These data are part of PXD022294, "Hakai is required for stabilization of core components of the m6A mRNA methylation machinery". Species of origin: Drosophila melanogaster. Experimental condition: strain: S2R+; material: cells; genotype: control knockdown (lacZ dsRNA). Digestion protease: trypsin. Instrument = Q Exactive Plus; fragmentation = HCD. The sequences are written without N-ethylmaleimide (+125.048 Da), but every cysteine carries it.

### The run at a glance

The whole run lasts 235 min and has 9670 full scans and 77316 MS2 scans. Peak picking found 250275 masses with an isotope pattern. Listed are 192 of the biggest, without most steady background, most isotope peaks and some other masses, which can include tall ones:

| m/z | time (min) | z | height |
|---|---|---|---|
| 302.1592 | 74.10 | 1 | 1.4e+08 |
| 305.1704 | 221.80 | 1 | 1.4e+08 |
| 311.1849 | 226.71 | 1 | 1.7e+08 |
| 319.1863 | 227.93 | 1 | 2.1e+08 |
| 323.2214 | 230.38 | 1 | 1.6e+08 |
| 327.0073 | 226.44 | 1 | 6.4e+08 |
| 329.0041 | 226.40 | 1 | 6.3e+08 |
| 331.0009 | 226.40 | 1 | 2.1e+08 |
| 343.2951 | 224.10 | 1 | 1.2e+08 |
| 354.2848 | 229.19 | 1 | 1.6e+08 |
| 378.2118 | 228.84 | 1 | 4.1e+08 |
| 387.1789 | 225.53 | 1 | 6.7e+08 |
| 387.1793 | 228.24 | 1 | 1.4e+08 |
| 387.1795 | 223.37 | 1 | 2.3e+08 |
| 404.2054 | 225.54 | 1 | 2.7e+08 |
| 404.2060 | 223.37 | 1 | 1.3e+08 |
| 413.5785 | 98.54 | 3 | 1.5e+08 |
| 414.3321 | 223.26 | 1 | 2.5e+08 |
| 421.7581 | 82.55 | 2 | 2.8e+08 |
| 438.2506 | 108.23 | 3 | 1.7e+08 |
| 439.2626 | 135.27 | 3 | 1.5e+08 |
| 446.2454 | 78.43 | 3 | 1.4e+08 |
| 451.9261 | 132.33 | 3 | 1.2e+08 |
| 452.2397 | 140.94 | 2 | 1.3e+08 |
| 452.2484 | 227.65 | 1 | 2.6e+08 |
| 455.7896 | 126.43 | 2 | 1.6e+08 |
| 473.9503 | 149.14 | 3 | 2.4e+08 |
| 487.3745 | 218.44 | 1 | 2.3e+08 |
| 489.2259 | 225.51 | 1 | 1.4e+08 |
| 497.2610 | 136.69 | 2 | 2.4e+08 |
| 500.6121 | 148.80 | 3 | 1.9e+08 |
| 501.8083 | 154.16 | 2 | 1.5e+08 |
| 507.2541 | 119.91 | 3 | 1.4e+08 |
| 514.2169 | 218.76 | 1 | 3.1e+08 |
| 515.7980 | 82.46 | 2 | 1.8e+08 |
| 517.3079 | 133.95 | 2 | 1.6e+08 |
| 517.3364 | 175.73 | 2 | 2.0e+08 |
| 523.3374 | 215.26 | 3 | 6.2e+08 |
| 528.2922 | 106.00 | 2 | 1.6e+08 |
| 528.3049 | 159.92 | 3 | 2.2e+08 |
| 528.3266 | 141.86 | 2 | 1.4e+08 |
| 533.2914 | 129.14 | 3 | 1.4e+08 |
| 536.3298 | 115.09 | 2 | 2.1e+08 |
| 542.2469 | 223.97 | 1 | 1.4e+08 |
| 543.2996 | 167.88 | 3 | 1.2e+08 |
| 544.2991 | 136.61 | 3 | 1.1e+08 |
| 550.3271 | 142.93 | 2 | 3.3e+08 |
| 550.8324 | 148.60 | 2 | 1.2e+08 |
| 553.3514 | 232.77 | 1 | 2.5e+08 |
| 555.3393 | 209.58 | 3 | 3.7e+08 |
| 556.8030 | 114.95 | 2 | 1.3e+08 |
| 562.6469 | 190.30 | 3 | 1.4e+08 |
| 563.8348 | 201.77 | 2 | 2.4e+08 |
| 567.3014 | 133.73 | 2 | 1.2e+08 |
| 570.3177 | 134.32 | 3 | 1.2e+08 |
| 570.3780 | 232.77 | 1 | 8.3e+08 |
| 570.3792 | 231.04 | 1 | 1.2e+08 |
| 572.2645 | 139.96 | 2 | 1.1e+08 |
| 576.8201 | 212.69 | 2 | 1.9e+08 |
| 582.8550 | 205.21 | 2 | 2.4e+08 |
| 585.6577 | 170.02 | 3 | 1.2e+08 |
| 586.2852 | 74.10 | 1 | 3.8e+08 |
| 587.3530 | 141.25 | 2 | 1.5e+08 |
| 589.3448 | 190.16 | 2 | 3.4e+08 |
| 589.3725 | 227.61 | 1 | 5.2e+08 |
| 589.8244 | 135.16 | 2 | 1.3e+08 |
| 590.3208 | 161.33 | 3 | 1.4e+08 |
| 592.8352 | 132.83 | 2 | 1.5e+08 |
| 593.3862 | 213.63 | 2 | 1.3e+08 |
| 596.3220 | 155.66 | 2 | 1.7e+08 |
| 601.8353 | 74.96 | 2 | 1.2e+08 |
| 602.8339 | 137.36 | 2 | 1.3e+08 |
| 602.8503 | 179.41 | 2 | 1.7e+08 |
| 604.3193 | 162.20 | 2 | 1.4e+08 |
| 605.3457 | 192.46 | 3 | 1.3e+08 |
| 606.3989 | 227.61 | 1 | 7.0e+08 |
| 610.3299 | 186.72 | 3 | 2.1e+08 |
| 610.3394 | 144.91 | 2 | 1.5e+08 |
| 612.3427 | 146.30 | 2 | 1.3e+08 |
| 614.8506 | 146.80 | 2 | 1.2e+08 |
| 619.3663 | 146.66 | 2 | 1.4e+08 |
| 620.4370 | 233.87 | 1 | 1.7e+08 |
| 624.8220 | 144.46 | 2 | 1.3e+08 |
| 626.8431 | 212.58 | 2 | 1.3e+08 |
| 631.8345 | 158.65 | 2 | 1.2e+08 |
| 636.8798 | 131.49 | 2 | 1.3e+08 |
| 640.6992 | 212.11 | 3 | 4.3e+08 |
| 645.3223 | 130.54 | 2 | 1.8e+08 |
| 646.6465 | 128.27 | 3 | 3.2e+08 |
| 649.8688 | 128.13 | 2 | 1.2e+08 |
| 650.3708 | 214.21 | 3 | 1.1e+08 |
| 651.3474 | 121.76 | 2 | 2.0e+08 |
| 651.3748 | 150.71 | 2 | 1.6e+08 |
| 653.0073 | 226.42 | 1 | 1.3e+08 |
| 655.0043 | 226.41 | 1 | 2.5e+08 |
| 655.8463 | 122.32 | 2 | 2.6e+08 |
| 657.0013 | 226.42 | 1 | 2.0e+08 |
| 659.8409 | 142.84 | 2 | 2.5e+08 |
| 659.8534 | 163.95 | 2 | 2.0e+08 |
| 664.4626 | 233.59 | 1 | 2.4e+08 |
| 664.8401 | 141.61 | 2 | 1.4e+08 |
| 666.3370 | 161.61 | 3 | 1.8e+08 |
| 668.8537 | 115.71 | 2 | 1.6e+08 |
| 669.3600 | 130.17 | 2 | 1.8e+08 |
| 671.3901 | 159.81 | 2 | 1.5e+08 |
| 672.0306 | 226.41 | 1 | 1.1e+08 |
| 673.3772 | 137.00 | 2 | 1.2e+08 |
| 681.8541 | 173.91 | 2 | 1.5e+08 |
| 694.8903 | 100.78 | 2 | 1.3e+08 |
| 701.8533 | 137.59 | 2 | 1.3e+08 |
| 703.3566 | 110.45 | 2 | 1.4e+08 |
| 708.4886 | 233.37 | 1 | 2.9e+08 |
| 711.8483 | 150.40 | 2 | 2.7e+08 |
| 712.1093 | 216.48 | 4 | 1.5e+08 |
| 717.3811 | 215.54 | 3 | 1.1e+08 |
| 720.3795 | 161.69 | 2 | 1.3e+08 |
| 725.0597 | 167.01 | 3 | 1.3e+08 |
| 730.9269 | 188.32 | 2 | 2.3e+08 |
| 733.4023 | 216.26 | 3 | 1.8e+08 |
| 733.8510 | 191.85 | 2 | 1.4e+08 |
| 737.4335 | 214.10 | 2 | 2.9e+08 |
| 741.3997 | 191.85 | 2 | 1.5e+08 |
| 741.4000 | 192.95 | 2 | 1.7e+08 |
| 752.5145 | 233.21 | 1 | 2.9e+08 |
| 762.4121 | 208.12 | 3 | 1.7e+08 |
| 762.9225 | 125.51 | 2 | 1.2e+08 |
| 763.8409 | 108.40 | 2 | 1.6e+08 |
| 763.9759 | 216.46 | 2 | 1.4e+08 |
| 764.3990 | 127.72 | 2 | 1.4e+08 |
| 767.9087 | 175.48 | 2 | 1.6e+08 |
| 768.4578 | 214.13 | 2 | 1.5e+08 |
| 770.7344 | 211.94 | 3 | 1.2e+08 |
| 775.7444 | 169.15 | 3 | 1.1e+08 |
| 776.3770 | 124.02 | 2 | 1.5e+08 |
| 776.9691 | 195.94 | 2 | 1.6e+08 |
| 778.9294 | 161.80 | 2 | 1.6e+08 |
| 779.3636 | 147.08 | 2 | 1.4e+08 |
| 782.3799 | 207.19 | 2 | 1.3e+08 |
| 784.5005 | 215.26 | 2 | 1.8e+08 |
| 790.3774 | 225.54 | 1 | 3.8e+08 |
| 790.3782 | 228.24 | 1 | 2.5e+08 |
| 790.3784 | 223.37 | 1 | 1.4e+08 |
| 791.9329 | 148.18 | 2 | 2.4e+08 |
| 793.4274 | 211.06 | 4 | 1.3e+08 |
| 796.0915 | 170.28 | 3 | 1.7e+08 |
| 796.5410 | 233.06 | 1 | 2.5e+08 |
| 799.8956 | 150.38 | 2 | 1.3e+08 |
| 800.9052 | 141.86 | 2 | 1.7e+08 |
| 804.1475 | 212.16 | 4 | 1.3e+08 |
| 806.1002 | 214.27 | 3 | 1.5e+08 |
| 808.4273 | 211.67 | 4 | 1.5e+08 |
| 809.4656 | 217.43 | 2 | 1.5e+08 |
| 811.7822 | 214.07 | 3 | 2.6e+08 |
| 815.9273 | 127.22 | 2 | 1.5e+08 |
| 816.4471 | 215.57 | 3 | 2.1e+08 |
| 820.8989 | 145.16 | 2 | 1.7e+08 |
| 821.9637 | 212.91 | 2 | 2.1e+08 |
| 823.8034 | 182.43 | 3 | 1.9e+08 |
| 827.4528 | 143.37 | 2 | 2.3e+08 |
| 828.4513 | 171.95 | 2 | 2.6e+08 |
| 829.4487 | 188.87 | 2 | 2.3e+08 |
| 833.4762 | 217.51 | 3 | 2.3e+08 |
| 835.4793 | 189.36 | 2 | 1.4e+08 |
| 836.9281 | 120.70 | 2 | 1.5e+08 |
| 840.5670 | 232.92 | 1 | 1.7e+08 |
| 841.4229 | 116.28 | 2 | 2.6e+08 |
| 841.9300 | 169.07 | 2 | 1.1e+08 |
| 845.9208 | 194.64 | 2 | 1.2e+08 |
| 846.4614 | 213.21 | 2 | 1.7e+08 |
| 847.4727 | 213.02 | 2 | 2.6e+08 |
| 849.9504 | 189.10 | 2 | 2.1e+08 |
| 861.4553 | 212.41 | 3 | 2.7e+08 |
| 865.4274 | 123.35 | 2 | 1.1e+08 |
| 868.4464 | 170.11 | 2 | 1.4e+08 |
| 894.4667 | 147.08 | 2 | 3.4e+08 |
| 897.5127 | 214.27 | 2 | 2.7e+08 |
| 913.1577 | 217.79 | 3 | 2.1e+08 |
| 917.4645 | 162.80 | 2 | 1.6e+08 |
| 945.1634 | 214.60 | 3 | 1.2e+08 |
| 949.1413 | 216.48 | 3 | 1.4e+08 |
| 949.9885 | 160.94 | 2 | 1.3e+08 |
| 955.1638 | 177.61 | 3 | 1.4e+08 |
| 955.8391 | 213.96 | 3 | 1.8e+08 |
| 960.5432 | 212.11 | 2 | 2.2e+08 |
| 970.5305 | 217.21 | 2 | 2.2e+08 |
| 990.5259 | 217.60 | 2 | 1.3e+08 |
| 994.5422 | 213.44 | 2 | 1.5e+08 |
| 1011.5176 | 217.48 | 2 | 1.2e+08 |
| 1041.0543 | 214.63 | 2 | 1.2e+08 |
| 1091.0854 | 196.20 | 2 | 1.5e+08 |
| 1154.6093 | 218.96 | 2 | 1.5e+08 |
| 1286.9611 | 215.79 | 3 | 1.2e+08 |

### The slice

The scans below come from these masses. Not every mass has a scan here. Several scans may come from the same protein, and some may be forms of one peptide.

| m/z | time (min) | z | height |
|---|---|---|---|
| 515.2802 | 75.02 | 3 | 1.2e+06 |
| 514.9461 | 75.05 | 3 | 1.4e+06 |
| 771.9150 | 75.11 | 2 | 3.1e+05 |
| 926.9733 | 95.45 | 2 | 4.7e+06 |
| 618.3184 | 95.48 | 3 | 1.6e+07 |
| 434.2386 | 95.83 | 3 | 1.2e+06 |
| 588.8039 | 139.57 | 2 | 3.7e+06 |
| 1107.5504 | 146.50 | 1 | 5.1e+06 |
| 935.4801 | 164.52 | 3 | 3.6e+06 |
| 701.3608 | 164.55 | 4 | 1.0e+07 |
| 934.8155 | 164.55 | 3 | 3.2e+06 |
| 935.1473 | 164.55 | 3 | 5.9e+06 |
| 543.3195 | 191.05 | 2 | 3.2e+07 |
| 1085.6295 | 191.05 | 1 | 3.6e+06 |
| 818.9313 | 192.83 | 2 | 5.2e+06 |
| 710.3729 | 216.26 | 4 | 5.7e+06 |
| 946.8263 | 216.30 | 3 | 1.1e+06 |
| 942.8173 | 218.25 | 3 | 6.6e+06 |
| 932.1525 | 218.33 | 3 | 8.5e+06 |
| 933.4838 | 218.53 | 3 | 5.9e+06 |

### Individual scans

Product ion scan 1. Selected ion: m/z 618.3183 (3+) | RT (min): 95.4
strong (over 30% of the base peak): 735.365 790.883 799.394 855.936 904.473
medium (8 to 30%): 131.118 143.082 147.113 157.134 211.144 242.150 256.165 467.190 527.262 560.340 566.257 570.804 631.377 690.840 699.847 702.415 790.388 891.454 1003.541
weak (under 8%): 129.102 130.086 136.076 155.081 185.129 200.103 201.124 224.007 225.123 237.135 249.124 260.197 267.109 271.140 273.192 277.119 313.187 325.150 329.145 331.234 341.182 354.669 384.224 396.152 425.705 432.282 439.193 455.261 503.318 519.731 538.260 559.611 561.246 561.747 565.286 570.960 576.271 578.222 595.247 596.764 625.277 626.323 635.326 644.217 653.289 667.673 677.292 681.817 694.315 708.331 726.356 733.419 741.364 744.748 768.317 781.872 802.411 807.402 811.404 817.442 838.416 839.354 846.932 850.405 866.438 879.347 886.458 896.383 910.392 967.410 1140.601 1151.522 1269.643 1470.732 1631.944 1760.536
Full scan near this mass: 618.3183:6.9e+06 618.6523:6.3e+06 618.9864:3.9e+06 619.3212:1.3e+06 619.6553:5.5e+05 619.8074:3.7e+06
Peak labels:
147.11  y1 +K
260.20  y2 +L
331.23  y3 +A
432.28  y4 +T
503.32  y5 +A
560.34  y6 +G
631.38  y7 +A
702.42  y8 +A
817.44  y9 +D
904.47  y10 +S
1003.54  y11 +V
1140.60  y12 +H
570.80  y12++
1269.64  y13 +E
635.33  y13++
699.85  y14++ +E
735.37  y15++ +A
799.39  y16++ +Q
855.94  y17++ +L
570.96  y17+++
891.45  y18++ +A
143.08  b2 +AA
256.17  b3 +L
384.22  b4 +Q
455.26  b5 +A
850.41  b8 +EEH
425.71  b8++
1151.52  b11 +VSD
576.27  b11++
129.10  y1-H2O
130.09  y1-NH3
886.46  y10-H2O
626.32  y13-H2O++
690.84  y14-H2O++
726.36  y15-H2O++
790.39  y16-H2O++
790.88  y16-NH3++
846.93  y17-H2O++
157.13  internal AL-CO
185.13  internal AL
200.10  internal QA
237.14  internal HV
242.15  internal LQ
267.11  internal EH
271.14  internal AAGA
313.19  internal ALQ
329.15  internal QAE
396.15  internal EEH
439.19  internal HVSD
467.19  internal AEEH
Proposed peptide: AALQAEEHVSDAAGATALK - very strong, 99%
From: Karst, isoform E (kst, A8JNJ6)

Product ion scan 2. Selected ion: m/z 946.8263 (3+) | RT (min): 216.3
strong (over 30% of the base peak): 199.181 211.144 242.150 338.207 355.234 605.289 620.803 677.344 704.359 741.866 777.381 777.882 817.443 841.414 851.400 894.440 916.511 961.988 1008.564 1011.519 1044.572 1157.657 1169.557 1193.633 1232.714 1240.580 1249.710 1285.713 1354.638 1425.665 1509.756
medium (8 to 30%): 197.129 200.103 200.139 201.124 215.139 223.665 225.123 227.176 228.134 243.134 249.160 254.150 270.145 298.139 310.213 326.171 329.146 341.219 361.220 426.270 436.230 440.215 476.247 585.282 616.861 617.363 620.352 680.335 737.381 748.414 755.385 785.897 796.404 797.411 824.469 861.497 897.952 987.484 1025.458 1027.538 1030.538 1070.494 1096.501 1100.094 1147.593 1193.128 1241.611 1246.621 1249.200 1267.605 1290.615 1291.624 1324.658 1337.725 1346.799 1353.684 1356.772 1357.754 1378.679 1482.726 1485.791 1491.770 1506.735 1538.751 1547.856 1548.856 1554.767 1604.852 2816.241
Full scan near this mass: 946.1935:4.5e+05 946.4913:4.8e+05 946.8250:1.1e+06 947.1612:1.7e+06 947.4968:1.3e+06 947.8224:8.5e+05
Peak labels:
361.22  y3 +SVR
476.25  y4 +D
605.29  y5 +E
704.36  y6 +V
817.44  y7 +L
916.51  y8 +V
1044.57  y9 +Q
1157.66  y10 +L
1285.71  y11 +Q
1485.79  y13 +EA
1070.49  b9
1169.56  b10 +V
585.28  b10++
620.80  b11++ +A
1353.68  b12 +L
677.34  b12++
1482.73  b13 +E
741.87  b13++
777.38  b14++ +A
841.41  b15++ +Q
897.95  b16++ +L
961.99  b17++ +Q
1011.52  b18++ +V
1027.54  y9-NH3
329.15  internal EAQ
341.22  internal LQV
777.88  b14++ isotope
Proposed peptide: KHEGFENDLVALEAQLQVLVEDSVR - very strong, 99%
From: Karst, isoform E (kst, A8JNJ6)
Probable co-eluting peptide: LLQLASFCNIFELEK (2+), giving b2 227.18, b3 355.23, y9 1267.61, y10 1354.64, y12 1538.75

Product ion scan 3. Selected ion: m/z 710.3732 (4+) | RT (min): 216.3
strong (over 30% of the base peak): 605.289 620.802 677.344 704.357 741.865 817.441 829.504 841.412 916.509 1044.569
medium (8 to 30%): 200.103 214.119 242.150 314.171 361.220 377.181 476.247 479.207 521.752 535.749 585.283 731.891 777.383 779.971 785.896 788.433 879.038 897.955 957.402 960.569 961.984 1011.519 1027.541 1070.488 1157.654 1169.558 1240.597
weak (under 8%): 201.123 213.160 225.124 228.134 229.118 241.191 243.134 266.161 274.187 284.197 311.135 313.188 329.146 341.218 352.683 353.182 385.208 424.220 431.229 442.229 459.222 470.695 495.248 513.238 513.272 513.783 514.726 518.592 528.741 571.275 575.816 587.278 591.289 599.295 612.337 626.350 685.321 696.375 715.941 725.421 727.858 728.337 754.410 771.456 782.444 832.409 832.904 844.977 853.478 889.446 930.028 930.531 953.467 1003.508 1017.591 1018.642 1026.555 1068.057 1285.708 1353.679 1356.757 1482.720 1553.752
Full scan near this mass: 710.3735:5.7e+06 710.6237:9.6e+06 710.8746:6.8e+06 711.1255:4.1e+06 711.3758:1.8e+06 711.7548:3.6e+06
The same neutral mass as scan 2, in a different charge state and at about the same time. The peaks in common include that scan's y4, y5, y6, y7, y8, y9, y10 and y11.
Peak labels:
274.19  y2 +VR
361.22  y3 +S
476.25  y4 +D
605.29  y5 +E
704.36  y6 +V
352.68  y6++
817.44  y7 +L
916.51  y8 +V
1044.57  y9 +Q
1157.65  y10 +L
1285.71  y11 +Q
1356.76  y12 +A
266.16  b2 +KH
599.30  b5 +EGF
728.34  b6 +E
957.40  b8 +ND
479.21  b8++
1070.49  b9 +L
535.75  b9++
1169.56  b10 +V
585.28  b10++
1240.60  b11 +A
620.80  b11++
1353.68  b12 +L
677.34  b12++
1482.72  b13 +E
741.87  b13++
1553.75  b14 +A
777.38  b14++
518.59  b14+++
841.41  b15++ +Q
897.96  b16++ +L
961.98  b17++ +Q
1011.52  b18++ +V
1068.06  b19++ +L
459.22  y4-NH3
587.28  y5-H2O
1026.56  y9-H2O
1027.54  y9-NH3
513.78  y9-H2O++
470.70  b8-NH3++
832.41  b15-H2O++
832.90  b15-NH3++
889.45  b16-NH3++
953.47  b17-NH3++
200.10  internal AQ
201.12  internal DL-CO
213.16  internal LV
225.12  internal LE-H2O
228.13  internal QV
229.12  internal DL
242.15  internal QL
243.13  internal LE
284.20  internal LVA
311.14  internal EAQ-H2O
313.19  internal AQL
314.17  internal ALE
329.15  internal EAQ
341.22  internal LQV
385.21  internal ALEA
442.23  internal NDLV
Proposed peptide: KHEGFENDLVALEAQLQVLVEDSVR - very strong, 99%
From: Karst, isoform E (kst, A8JNJ6)

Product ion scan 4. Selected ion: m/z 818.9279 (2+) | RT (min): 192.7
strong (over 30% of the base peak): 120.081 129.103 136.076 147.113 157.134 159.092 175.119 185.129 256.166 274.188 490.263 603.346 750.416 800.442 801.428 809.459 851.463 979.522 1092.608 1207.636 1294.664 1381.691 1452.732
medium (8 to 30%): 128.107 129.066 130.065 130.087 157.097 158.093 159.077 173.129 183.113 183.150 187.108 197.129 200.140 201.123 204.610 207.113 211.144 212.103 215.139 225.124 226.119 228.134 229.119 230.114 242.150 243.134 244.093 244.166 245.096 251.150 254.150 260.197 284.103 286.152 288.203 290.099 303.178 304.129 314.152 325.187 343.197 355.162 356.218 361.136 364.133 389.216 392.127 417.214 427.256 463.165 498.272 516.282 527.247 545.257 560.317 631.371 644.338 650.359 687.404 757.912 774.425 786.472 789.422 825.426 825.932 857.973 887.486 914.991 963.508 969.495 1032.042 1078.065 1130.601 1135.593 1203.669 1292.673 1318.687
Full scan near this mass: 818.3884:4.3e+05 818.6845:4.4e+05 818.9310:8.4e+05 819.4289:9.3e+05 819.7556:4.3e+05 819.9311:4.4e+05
Peak labels:
175.12  y1 +R
274.19  y2 +V
389.22  y3 +D
490.26  y4 +T
603.35  y5 +L
750.42  y6 +F
851.46  y7 +T
979.52  y8 +Q
1092.61  y9 +L
1207.64  y10 +D
1294.66  y11 +S
1381.69  y12 +S
1452.73  y13 +A
185.13  b2 +LA
256.17  b3 +A
343.20  b4 +S
545.26  b6 +SD
158.09  y1-NH3
325.19  b4-H2O
527.25  b6-H2O
157.13  a2
159.08  internal AS
197.13  internal LT-H2O
201.12  internal DL-CO
212.10  internal QT-H2O
215.14  internal LT
229.12  internal DL
230.11  internal QT
242.15  internal LQ
290.10  internal SSD
361.14  internal ASSD
120.08  immonium F
Proposed peptide: LAASSDLQTFLTDVR - very strong, 99%
From: Karst, isoform E (kst, A8JNJ6)

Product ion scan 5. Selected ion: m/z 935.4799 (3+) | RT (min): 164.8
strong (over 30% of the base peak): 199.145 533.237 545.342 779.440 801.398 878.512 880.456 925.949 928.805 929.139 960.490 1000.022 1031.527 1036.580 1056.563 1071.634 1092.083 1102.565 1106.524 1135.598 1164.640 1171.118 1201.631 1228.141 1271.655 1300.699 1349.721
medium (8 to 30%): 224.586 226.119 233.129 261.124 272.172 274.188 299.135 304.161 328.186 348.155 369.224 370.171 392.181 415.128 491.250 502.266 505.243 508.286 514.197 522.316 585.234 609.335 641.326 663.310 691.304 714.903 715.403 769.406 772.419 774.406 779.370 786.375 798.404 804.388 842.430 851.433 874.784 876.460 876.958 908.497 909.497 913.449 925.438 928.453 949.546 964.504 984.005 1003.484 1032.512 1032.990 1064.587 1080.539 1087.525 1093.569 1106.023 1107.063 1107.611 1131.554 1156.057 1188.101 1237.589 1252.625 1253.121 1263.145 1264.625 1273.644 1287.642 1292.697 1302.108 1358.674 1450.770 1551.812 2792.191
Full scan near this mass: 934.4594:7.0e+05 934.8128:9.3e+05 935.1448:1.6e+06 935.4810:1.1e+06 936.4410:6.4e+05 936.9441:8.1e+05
Peak labels:
304.16  y2 +ER
545.34  y4 +LK
774.41  y6 +ND
960.49  y7 +W
1031.53  y8 +A
1102.57  y9 +A
1201.63  y10 +V
1300.70  y11 +V
714.90  y12++ +K
772.42  y13++ +D
964.50  y16++ +QQQ
1000.02  y17++ +A
1056.56  y18++ +I
1092.08  y19++ +A
1135.60  y20++ +S
1171.12  y21++ +A
1228.14  y22++ +N
1271.66  y23++ +S
880.46  y24+++ +P
261.12  b2 +YP
348.16  b3 +S
533.24  b5 +NA
691.30  b7 +SA
804.39  b8 +I
1003.48  b10 +AQ
801.40  b15++
1263.15  y23-NH3++
786.38  b8-H2O
233.13  a2
505.24  a5
663.31  a7
928.81  precursor-H2O+++
929.14  precursor-NH3+++
199.15  internal VV
299.14  internal PSN
370.17  internal PSNA
715.40  y12++ isotope
Proposed peptide: YPSNASAIAQQQDKVVAAWNDLKER at M+2 - very strong, 99%
From: Karst, isoform E (kst, A8JNJ6)

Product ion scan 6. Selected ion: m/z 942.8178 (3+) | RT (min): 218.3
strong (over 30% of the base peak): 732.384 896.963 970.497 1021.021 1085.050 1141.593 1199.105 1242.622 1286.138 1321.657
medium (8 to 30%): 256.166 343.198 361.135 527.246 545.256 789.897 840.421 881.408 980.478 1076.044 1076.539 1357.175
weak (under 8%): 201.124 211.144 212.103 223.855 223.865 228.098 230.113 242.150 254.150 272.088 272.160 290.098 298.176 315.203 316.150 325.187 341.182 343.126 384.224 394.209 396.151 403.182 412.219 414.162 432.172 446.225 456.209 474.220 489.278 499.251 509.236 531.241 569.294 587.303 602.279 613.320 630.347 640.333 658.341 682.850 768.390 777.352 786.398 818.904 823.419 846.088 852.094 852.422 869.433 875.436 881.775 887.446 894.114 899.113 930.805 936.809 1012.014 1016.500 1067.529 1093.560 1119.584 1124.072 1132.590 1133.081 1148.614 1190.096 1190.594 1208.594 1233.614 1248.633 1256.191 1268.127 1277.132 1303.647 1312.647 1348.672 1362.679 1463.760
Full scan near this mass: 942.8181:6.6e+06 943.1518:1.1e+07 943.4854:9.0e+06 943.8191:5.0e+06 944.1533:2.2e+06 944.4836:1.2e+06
Relative to scan 4, this peptide measures about 1189.59 Da heavier. Shared peaks include scan 4's b3, b4 and b6. Moved by the same mass: that scan's y2 to 1463.76 (y12 here).
Peak labels:
489.28  y4
881.41  y7 +SW(diox)S
980.48  y8 +V
1093.56  y9 +I
1208.59  y10 +D
682.85  y11++ +R
1463.76  y12 +V
732.38  y12++
789.90  y13++ +D
840.42  y14++ +T
896.96  y15++ +L
970.50  y16++ +F
1021.02  y17++ +T
1085.05  y18++ +Q
1141.59  y19++ +L
1199.11  y20++ +D
1242.62  y21++ +S
1286.14  y22++ +S
1321.66  y23++ +A
1357.18  y24++ +A
256.17  b3 +LAA
343.20  b4 +S
545.26  b6 +SD
658.34  b7 +L
786.40  b8 +Q
887.45  b9 +T
777.35  y6-NH3
1076.54  y9-NH3
1012.01  y17-H2O++
1076.04  y18-H2O++
1132.59  y19-H2O++
1133.08  y19-NH3++
1190.10  y20-H2O++
1233.61  y21-H2O++
1277.13  y22-H2O++
1312.65  y23-H2O++
1348.67  y24-NH3++
325.19  b4-H2O
412.22  b5-H2O
527.25  b6-H2O
640.33  b7-H2O
768.39  b8-H2O
869.43  b9-H2O
1016.50  b10-H2O
315.20  a4
630.35  a7
936.81  precursor-H2O+++
212.10  internal QT-H2O
230.11  internal QT
242.15  internal LQ
272.09  internal SSD-H2O
290.10  internal SSD
316.15  internal SDL
361.14  internal ASSD
403.18  internal SSDL
1190.59  y20-H2O++ isotope
Proposed peptide: LAASSDLQTFLTDVRDIVSW(diox)SSNLR - strong, 85%
From: Karst, isoform E (kst, A8JNJ6)

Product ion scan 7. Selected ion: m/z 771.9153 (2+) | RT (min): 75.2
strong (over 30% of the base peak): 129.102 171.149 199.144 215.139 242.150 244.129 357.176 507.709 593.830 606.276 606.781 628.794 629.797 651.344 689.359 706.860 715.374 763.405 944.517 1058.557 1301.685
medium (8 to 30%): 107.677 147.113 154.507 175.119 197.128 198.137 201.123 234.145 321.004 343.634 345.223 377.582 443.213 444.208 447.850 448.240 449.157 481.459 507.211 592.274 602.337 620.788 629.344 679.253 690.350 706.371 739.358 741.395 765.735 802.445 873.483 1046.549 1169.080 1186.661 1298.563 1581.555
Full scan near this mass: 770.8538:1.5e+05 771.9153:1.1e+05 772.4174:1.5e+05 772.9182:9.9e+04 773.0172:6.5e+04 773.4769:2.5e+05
Peak labels:
175.12  y1 +R
345.22  y3 +LG
602.34  y5 +QE
689.36  y6 +S
802.45  y7 +L
873.48  y8 +A
944.52  y9 +A
1058.56  y10 +N
1186.66  y11 +K
593.83  y11++
1301.69  y12 +D
651.34  y12++
715.37  y13++ +Q
242.15  b2 +IQ
357.18  b3 +D
741.40  b7
706.37  y13-H2O++
706.86  y13-NH3++
763.41  precursor-NH3++
Proposed peptide: IQDKNAALSQELGR - very strong, 99%
From: Karst, isoform E (kst, A8JNJ6)

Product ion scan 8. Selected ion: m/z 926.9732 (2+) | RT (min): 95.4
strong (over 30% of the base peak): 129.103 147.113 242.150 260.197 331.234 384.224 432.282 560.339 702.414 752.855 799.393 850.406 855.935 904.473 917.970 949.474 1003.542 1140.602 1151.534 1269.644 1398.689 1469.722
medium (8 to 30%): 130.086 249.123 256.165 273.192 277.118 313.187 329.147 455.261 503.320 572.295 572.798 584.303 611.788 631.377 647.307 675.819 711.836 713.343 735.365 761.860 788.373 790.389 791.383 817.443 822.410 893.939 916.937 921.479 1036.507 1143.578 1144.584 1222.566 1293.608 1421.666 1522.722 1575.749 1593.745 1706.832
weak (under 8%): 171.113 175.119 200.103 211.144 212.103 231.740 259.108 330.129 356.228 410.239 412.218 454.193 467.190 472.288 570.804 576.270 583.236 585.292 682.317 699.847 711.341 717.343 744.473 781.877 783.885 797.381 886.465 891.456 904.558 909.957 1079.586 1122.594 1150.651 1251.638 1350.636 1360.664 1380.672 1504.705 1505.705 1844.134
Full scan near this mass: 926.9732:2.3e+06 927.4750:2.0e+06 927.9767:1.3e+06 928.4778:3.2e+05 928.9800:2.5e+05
The same neutral mass as scan 1, in a different charge state and at about the same time. Shared peaks include that scan's y12, y12++, y13, y14++, y15++, y16++, y17++ and y18++.
Peak labels:
147.11  y1 +K
260.20  y2 +L
331.23  y3 +A
432.28  y4 +T
503.32  y5 +A
560.34  y6 +G
631.38  y7 +A
702.41  y8 +A
817.44  y9 +D
904.47  y10 +S
1003.54  y11 +V
1140.60  y12 +H
570.80  y12++
1269.64  y13 +E
1398.69  y14 +E
699.85  y14++
1469.72  y15 +A
735.37  y15++
799.39  y16++ +Q
855.94  y17++ +L
891.46  y18++ +A
256.17  b3 +AAL
384.22  b4 +Q
455.26  b5 +A
584.30  b6 +E
713.34  b7 +E
850.41  b8 +H
949.47  b9 +V
1036.51  b10 +S
1151.53  b11 +D
576.27  b11++
1222.57  b12 +A
611.79  b12++
1293.61  b13 +A
647.31  b13++
1350.64  b14 +G
675.82  b14++
1421.67  b15 +A
711.34  b15++
1522.72  b16 +T
761.86  b16++
1593.75  b17 +A
797.38  b17++
1706.83  b18 +L
129.10  y1-H2O
130.09  y1-NH3
886.47  y10-H2O
1122.59  y12-H2O
1251.64  y13-H2O
1380.67  y14-H2O
790.39  y16-H2O++
1504.71  b16-H2O
752.86  b16-H2O++
1575.75  b17-H2O
788.37  b17-H2O++
356.23  a4
822.41  a8
921.48  a9
917.97  precursor-H2O++
200.10  internal QA
242.15  internal LQ
313.19  internal ALQ
329.15  internal QAE
330.13  internal AEE
467.19  internal AEEH
711.84  b15++ isotope
1505.71  b16-H2O isotope
Proposed peptide: AALQAEEHVSDAAGATALK - very strong, 99%
From: Karst, isoform E (kst, A8JNJ6)

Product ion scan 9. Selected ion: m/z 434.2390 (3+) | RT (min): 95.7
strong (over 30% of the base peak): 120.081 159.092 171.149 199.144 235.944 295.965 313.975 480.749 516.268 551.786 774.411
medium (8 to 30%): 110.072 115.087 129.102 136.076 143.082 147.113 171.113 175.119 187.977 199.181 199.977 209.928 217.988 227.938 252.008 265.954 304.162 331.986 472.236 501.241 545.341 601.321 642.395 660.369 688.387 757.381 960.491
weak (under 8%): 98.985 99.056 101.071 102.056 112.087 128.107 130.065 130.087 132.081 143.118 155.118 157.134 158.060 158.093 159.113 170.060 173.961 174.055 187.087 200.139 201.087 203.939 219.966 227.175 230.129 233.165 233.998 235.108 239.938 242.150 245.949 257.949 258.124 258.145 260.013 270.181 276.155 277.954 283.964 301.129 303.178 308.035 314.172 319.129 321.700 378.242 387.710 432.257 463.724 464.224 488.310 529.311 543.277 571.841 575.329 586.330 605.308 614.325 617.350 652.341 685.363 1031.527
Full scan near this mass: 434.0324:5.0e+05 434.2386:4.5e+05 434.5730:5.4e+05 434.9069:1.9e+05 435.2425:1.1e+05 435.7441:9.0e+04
Peak labels:
175.12  y1 +R
304.16  y2 +E
432.26  y3 +K
545.34  y4 +L
660.37  y5 +D
774.41  y6 +N
387.71  y6++
960.49  y7 +W
480.75  y7++
1031.53  y8 +A
516.27  y8++
551.79  y9++ +A
601.32  y10++ +V
199.14  b2 +VV
270.18  b3 +A
158.09  y1-NH3
757.38  y6-NH3
472.24  y7-NH3++
543.28  y9-NH3++
171.15  a2
115.09  internal AA-CO
143.08  internal AA
143.12  internal VA-CO
171.11  internal VA
230.13  internal AW-CO
242.15  internal VAA
258.12  internal AW
258.15  internal KE
301.13  internal WN
102.06  immonium E
112.09  immonium R-NH3
159.09  immonium W
Proposed peptide: VVAAWNDLKER - very strong, 99%
From: Karst, isoform E (kst, A8JNJ6)

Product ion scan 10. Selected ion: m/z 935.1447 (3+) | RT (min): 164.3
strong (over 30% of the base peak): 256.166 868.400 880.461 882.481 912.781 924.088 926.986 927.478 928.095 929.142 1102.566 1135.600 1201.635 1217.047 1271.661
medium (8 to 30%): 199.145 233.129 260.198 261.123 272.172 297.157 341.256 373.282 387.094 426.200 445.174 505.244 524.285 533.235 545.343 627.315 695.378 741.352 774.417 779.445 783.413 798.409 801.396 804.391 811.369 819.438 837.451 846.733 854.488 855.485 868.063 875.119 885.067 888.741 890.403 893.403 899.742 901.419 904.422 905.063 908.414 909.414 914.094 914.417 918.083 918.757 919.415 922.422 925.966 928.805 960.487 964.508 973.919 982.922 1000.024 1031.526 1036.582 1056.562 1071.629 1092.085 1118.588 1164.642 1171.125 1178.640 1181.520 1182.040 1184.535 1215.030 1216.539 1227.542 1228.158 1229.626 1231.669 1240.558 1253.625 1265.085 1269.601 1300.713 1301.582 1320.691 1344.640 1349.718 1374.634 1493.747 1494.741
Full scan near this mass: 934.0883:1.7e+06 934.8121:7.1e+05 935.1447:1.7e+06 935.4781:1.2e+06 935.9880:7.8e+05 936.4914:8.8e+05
Peak labels:
545.34  y4
774.42  y6 +ND
960.49  y7 +W
1031.53  y8 +A
1102.57  y9 +A
1201.64  y10 +V
1300.71  y11 +V
964.51  y16++
1000.02  y17++ +A
1056.56  y18++ +I
1092.09  y19++ +A
1135.60  y20++ +S
1171.13  y21++ +A
1228.16  y22++ +N
1271.66  y23++ +S
880.46  y24+++ +P
261.12  b2 +YP
533.24  b5 +SNA
804.39  b8 +SAI
1374.63  b13
801.40  b15++ +KV
445.17  b4-NH3
233.13  a2
505.24  a5
928.81  precursor-H2O+++
929.14  precursor-NH3+++
256.17  internal AIA
Proposed peptide: YPSNASAIAQQQDKVVAAWNDLKER at M+1 - very strong, 99%
From: Karst, isoform E (kst, A8JNJ6)

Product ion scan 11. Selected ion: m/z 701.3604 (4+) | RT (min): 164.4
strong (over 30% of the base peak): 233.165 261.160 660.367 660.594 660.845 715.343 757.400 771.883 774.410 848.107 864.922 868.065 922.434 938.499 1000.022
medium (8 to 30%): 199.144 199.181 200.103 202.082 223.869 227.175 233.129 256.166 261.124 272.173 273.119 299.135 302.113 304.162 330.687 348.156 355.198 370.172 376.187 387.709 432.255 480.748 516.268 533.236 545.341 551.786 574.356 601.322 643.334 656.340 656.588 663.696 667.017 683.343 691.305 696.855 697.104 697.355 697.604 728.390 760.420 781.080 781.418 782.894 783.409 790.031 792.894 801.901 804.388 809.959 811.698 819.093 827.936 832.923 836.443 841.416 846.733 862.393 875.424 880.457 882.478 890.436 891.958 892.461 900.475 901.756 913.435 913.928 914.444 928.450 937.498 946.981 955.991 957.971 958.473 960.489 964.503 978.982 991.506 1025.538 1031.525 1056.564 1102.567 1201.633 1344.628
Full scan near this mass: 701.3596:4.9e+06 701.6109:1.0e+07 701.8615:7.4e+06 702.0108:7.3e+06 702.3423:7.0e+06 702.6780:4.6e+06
Against scan 9, the neutral mass is about 1501.72 Da heavier. The peaks in common include that scan's y6, y6++, y7, y7++, y8, y8++, y9++ and y10++.
Peak labels:
304.16  y2 +ER
432.26  y3 +K
545.34  y4 +L
660.37  y5 +D
330.69  y5++
774.41  y6 +N
387.71  y6++
960.49  y7 +W
480.75  y7++
1031.53  y8 +A
516.27  y8++
1102.57  y9 +A
551.79  y9++
1201.63  y10 +V
601.32  y10++
836.44  y14++
900.48  y15++ +Q
964.50  y16++ +Q
643.33  y16+++
1000.02  y17++ +A
667.02  y17+++
1056.56  y18++ +I
728.39  y19+++ +A
757.40  y20+++ +S
781.08  y21+++ +A
819.09  y22+++ +N
848.11  y23+++ +S
880.46  y24+++ +P
660.59  y24++++
261.12  b2 +YP
348.16  b3 +S
533.24  b5 +NA
691.31  b7 +SA
804.39  b8 +I
875.42  b9 +A
827.94  y14-NH3++
891.96  y15-NH3++
955.99  y16-NH3++
991.51  y17-NH3++
233.13  a2
696.86  precursor-H2O++++
697.10  precursor-NH3++++
256.17  internal AIA
273.12  internal SNA
299.14  internal PSN
370.17  internal PSNA
660.85  y24++++ isotope
697.36  precursor-NH3++++ isotope
697.60  precursor-NH3++++ 2nd isotope
781.42  y21+++ isotope
892.46  y15-NH3++ isotope
Proposed peptide: YPSNASAIAQQQDKVVAAWNDLKER - very strong, 99%
From: Karst, isoform E (kst, A8JNJ6)
Probable co-eluting peptide: FLDWIM(ox)EQHQADTLNVK (3+), giving b2 261.16, b3 376.19, y5 574.36, y7 760.42, y9 1025.54

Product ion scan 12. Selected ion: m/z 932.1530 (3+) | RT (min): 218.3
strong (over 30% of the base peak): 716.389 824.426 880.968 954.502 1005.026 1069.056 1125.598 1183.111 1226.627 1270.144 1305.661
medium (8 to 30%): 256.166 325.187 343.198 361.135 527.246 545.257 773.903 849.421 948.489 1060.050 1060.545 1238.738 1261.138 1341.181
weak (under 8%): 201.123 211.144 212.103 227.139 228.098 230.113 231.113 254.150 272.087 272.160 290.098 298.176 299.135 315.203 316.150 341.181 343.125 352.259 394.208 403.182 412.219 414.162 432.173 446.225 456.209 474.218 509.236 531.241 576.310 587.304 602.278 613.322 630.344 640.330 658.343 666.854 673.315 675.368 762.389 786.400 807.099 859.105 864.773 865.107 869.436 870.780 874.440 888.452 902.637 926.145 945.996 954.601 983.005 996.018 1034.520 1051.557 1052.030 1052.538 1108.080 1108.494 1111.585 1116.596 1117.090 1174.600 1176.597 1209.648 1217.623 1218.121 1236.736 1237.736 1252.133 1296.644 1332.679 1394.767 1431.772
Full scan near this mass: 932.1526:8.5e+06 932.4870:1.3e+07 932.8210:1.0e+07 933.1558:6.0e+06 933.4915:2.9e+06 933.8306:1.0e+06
Compared with scan 6, the neutral mass is about 31.99 Da lighter. Shared peaks include that scan's b3, b4, b6, b7 and b8. Shifted by that mass, divided by the ion's charge: that scan's y7 to 849.42, y8 to 948.49, y10 to 1176.60, y11++ to 666.85, y12 to 1431.77.
Peak labels:
576.31  y5
762.39  y6 +W
849.42  y7 +S
948.49  y8 +V
1176.60  y10 +DI
666.85  y11++ +R
1431.77  y12 +V
716.39  y12++
773.90  y13++ +D
824.43  y14++ +T
880.97  y15++ +L
954.50  y16++ +F
1005.03  y17++ +T
1069.06  y18++ +Q
1125.60  y19++ +L
1183.11  y20++ +D
1226.63  y21++ +S
1270.14  y22++ +S
1305.66  y23++ +A
870.78  y23+++
1341.18  y24++ +A
256.17  b3 +LAA
343.20  b4 +S
545.26  b6 +SD
658.34  b7 +L
786.40  b8 +Q
1034.52  b10 +TF
946.00  y16-NH3++
996.02  y17-H2O++
1060.05  y18-H2O++
1060.55  y18-NH3++
1116.60  y19-H2O++
1117.09  y19-NH3++
1174.60  y20-NH3++
1217.62  y21-H2O++
1218.12  y21-NH3++
1261.14  y22-H2O++
325.19  b4-H2O
412.22  b5-H2O
527.25  b6-H2O
640.33  b7-H2O
869.44  b9-H2O
315.20  a4
630.34  a7
926.15  precursor-H2O+++
212.10  internal QT-H2O
230.11  internal QT
272.09  internal SSD-H2O
290.10  internal SSD
316.15  internal SDL
361.14  internal ASSD
403.18  internal SSDL
Proposed peptide: LAASSDLQTFLTDVRDIVSWSSNLR - very strong, 99%
From: Karst, isoform E (kst, A8JNJ6)

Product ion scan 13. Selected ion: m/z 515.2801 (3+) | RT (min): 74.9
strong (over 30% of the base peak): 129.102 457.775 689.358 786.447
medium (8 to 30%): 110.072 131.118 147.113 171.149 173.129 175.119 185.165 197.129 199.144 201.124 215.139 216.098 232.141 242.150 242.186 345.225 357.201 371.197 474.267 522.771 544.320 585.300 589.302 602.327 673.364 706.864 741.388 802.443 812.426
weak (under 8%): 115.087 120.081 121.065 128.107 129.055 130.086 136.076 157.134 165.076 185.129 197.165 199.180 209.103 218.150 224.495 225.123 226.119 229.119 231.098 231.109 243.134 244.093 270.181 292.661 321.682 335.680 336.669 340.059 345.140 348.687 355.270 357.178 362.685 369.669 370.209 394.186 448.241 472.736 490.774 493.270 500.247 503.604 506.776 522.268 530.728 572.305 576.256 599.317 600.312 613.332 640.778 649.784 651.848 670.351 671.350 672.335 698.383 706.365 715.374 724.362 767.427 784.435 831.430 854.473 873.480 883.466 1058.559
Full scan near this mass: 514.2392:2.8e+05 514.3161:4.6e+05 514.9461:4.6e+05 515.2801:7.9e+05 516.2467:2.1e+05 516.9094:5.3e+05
Peak labels:
175.12  y1 +R
232.14  y2 +G
345.23  y3 +L
474.27  y4 +E
602.33  y5 +Q
689.36  y6 +S
802.44  y7 +L
873.48  y8 +A
1058.56  y10 +NA
715.37  y13++ +QDK
242.15  b2 +IQ
357.18  b3 +D
599.32  b5 +KN
670.35  b6 +A
335.68  b6++
741.39  b7 +A
371.20  b7++
854.47  b8 +L
585.30  y5-NH3
292.66  y5-H2O++
671.35  y6-H2O
672.34  y6-NH3
336.67  y6-NH3++
784.44  y7-H2O
706.37  y13-H2O++
706.86  y13-NH3++
225.12  b2-NH3
724.36  b7-NH3
362.69  b7-NH3++
345.14  internal SQE
370.21  internal NAAL
Proposed peptide: IQDKNAALSQELGR at M+1 - very strong, 99%
From: Karst, isoform E (kst, A8JNJ6)

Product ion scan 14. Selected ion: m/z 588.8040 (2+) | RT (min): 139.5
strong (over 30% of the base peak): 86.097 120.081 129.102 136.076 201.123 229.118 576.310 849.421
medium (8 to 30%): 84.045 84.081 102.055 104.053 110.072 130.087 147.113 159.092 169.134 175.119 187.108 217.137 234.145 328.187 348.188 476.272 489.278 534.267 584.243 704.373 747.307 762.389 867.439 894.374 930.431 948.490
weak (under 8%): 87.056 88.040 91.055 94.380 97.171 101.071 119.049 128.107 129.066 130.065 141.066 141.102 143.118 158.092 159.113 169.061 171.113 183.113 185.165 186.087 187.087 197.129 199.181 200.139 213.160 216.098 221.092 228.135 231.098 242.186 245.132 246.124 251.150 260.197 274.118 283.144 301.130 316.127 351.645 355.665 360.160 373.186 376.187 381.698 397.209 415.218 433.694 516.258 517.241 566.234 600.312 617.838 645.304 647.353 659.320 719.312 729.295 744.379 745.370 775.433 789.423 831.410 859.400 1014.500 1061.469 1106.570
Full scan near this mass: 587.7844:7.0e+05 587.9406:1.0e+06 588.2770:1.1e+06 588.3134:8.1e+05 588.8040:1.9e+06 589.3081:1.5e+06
Compared with scan 12, this peptide measures about 1617.84 Da lighter. Shared peaks include that scan's y5, y6, y7 and y8.
Peak labels:
175.12  y1 +R
489.28  y4 +SNL
576.31  y5 +S
762.39  y6 +W
381.70  y6++
849.42  y7 +S
948.49  y8 +V
229.12  b2 +DI
328.19  b3 +V
415.22  b4 +S
158.09  y1-NH3
744.38  y6-H2O
373.19  y6-NH3++
831.41  y7-H2O
397.21  b4-H2O
88.04  a1
201.12  a2
159.11  internal VS-CO
185.17  internal IV-CO
187.11  internal VS
200.14  internal NL-CO
213.16  internal IV
228.14  internal NL
246.12  internal SW-CO
274.12  internal SW
86.10  immonium L/I
87.06  immonium N
159.09  immonium W
Proposed peptide: DIVSWSSNLR - very strong, 99%
From: Karst, isoform E (kst, A8JNJ6)
Probable co-eluting peptide: LMADVELCR (2+), giving b2 245.13, y3 516.26, y4 645.30, y6 859.40, y7 930.43, y8 1061.47

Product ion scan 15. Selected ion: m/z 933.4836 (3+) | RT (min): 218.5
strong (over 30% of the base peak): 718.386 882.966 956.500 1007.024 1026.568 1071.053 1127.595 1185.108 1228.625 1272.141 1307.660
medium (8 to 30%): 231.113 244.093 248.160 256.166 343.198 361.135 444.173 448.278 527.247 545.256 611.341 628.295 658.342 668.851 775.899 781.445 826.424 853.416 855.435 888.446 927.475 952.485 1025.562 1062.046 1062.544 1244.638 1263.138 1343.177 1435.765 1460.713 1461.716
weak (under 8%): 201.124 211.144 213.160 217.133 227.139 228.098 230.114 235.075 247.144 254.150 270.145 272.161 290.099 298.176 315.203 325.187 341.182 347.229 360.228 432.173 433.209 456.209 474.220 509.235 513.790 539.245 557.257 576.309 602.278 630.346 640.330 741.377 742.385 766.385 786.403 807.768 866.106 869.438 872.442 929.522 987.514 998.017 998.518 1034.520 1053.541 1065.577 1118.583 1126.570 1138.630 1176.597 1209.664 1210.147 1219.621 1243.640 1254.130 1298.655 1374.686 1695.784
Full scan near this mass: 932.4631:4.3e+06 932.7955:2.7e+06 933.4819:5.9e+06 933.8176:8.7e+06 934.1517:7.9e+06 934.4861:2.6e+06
Against scan 12, the neutral mass is about 3.99 Da heavier. Shared peaks include scan 12's b3, b4, b6, b7, b8, b10 and y5. Moved by the same mass, divided by the ion's charge: scan 12's y6 to 766.39, y7 to 853.42, y8 to 952.49, y11++ to 668.85, y12 to 1435.77.
Peak labels:
576.31  y5
766.39  y6 +W(kyn)
853.42  y7 +S
952.49  y8 +V
1065.58  y9 +I
668.85  y11++ +RD
1435.77  y12 +V
718.39  y12++
775.90  y13++ +D
826.42  y14++ +T
882.97  y15++ +L
956.50  y16++ +F
1007.02  y17++ +T
1071.05  y18++ +Q
1127.60  y19++ +L
1185.11  y20++ +D
1228.63  y21++ +S
1272.14  y22++ +S
1307.66  y23++ +A
1343.18  y24++ +A
256.17  b3 +LAA
343.20  b4 +S
545.26  b6 +SD
658.34  b7 +L
786.40  b8 +Q
1034.52  b10 +TF
998.02  y17-H2O++
998.52  y17-NH3++
1062.05  y18-H2O++
1062.54  y18-NH3++
1118.58  y19-H2O++
1176.60  y20-NH3++
1219.62  y21-H2O++
1263.14  y22-H2O++
1298.66  y23-H2O++
325.19  b4-H2O
527.25  b6-H2O
640.33  b7-H2O
869.44  b9-H2O
315.20  a4
630.35  a7
927.48  precursor-H2O+++
213.16  internal IV
230.11  internal QT
290.10  internal SSD
361.14  internal ASSD
Proposed peptide: LAASSDLQTFLTDVRDIVSW(kyn)SSNLR - strong, 90%
From: Karst, isoform E (kst, A8JNJ6)

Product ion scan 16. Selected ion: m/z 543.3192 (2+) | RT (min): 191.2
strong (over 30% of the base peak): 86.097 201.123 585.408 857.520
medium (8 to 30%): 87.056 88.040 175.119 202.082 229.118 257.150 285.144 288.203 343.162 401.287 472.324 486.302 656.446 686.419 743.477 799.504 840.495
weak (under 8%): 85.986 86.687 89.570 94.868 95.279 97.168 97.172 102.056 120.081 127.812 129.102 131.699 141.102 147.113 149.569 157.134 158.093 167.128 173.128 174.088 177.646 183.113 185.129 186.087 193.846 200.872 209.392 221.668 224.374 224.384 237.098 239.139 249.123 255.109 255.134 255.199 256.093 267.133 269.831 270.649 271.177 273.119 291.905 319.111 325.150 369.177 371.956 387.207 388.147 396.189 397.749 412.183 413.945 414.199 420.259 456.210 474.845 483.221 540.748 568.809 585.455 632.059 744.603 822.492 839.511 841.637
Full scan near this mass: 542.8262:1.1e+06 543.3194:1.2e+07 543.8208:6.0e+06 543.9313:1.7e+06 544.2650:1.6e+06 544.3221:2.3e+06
Peak labels:
175.12  y1 +R
288.20  y2 +L
401.29  y3 +L
472.32  y4 +A
585.41  y5 +L
656.45  y6 +A
743.48  y7 +S
857.52  y8 +N
229.12  b2 +DL
343.16  b3 +N
158.09  y1-NH3
271.18  y2-NH3
839.51  y8-H2O
840.50  y8-NH3
420.26  y8-H2O++
325.15  b3-H2O
412.18  b4-H2O
483.22  b5-H2O
88.04  a1
201.12  a2
157.13  internal AL-CO
174.09  internal NS-CO
185.13  internal AL
202.08  internal NS
255.11  internal NSA-H2O
273.12  internal NSA
86.10  immonium L/I
87.06  immonium N
Proposed peptide: DLNSALALLR - very strong, 99%
From: Karst, isoform E (kst, A8JNJ6)

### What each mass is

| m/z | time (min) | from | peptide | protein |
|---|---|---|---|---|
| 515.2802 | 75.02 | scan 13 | IQDKNAALSQELGR at M+1 | kst |
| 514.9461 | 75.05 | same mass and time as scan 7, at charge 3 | IQDKNAALSQELGR | kst |
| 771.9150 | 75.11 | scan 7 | IQDKNAALSQELGR | kst |
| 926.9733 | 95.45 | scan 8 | AALQAEEHVSDAAGATALK | kst |
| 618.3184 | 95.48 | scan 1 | AALQAEEHVSDAAGATALK | kst |
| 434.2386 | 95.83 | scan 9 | VVAAWNDLKER | kst |
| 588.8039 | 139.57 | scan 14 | DIVSWSSNLR | kst |
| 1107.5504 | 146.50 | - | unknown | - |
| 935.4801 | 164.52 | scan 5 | YPSNASAIAQQQDKVVAAWNDLKER at M+2 | kst |
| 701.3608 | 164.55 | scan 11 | YPSNASAIAQQQDKVVAAWNDLKER | kst |
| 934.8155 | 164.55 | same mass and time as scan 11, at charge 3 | YPSNASAIAQQQDKVVAAWNDLKER | kst |
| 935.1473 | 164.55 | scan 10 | YPSNASAIAQQQDKVVAAWNDLKER at M+1 | kst |
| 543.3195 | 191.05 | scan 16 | DLNSALALLR | kst |
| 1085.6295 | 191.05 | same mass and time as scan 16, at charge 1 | DLNSALALLR | kst |
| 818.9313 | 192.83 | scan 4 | LAASSDLQTFLTDVR | kst |
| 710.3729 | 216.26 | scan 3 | KHEGFENDLVALEAQLQVLVEDSVR | kst |
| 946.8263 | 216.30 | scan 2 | KHEGFENDLVALEAQLQVLVEDSVR | kst |
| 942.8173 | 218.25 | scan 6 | LAASSDLQTFLTDVRDIVSW(diox)SSNLR | kst |
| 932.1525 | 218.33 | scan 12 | LAASSDLQTFLTDVRDIVSWSSNLR | kst |
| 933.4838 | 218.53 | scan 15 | LAASSDLQTFLTDVRDIVSW(kyn)SSNLR | kst |

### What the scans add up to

- Scans 1, 2, 3, 4, 5, 6, 7, 8, 9, 10, 11, 12, 13, 14, 15 and 16: 9 peptides of Karst, isoform E (kst, A8JNJ6). These scans cover residues 1992-2040, 2045-2069 and 2077-2120 of its 4337 residues.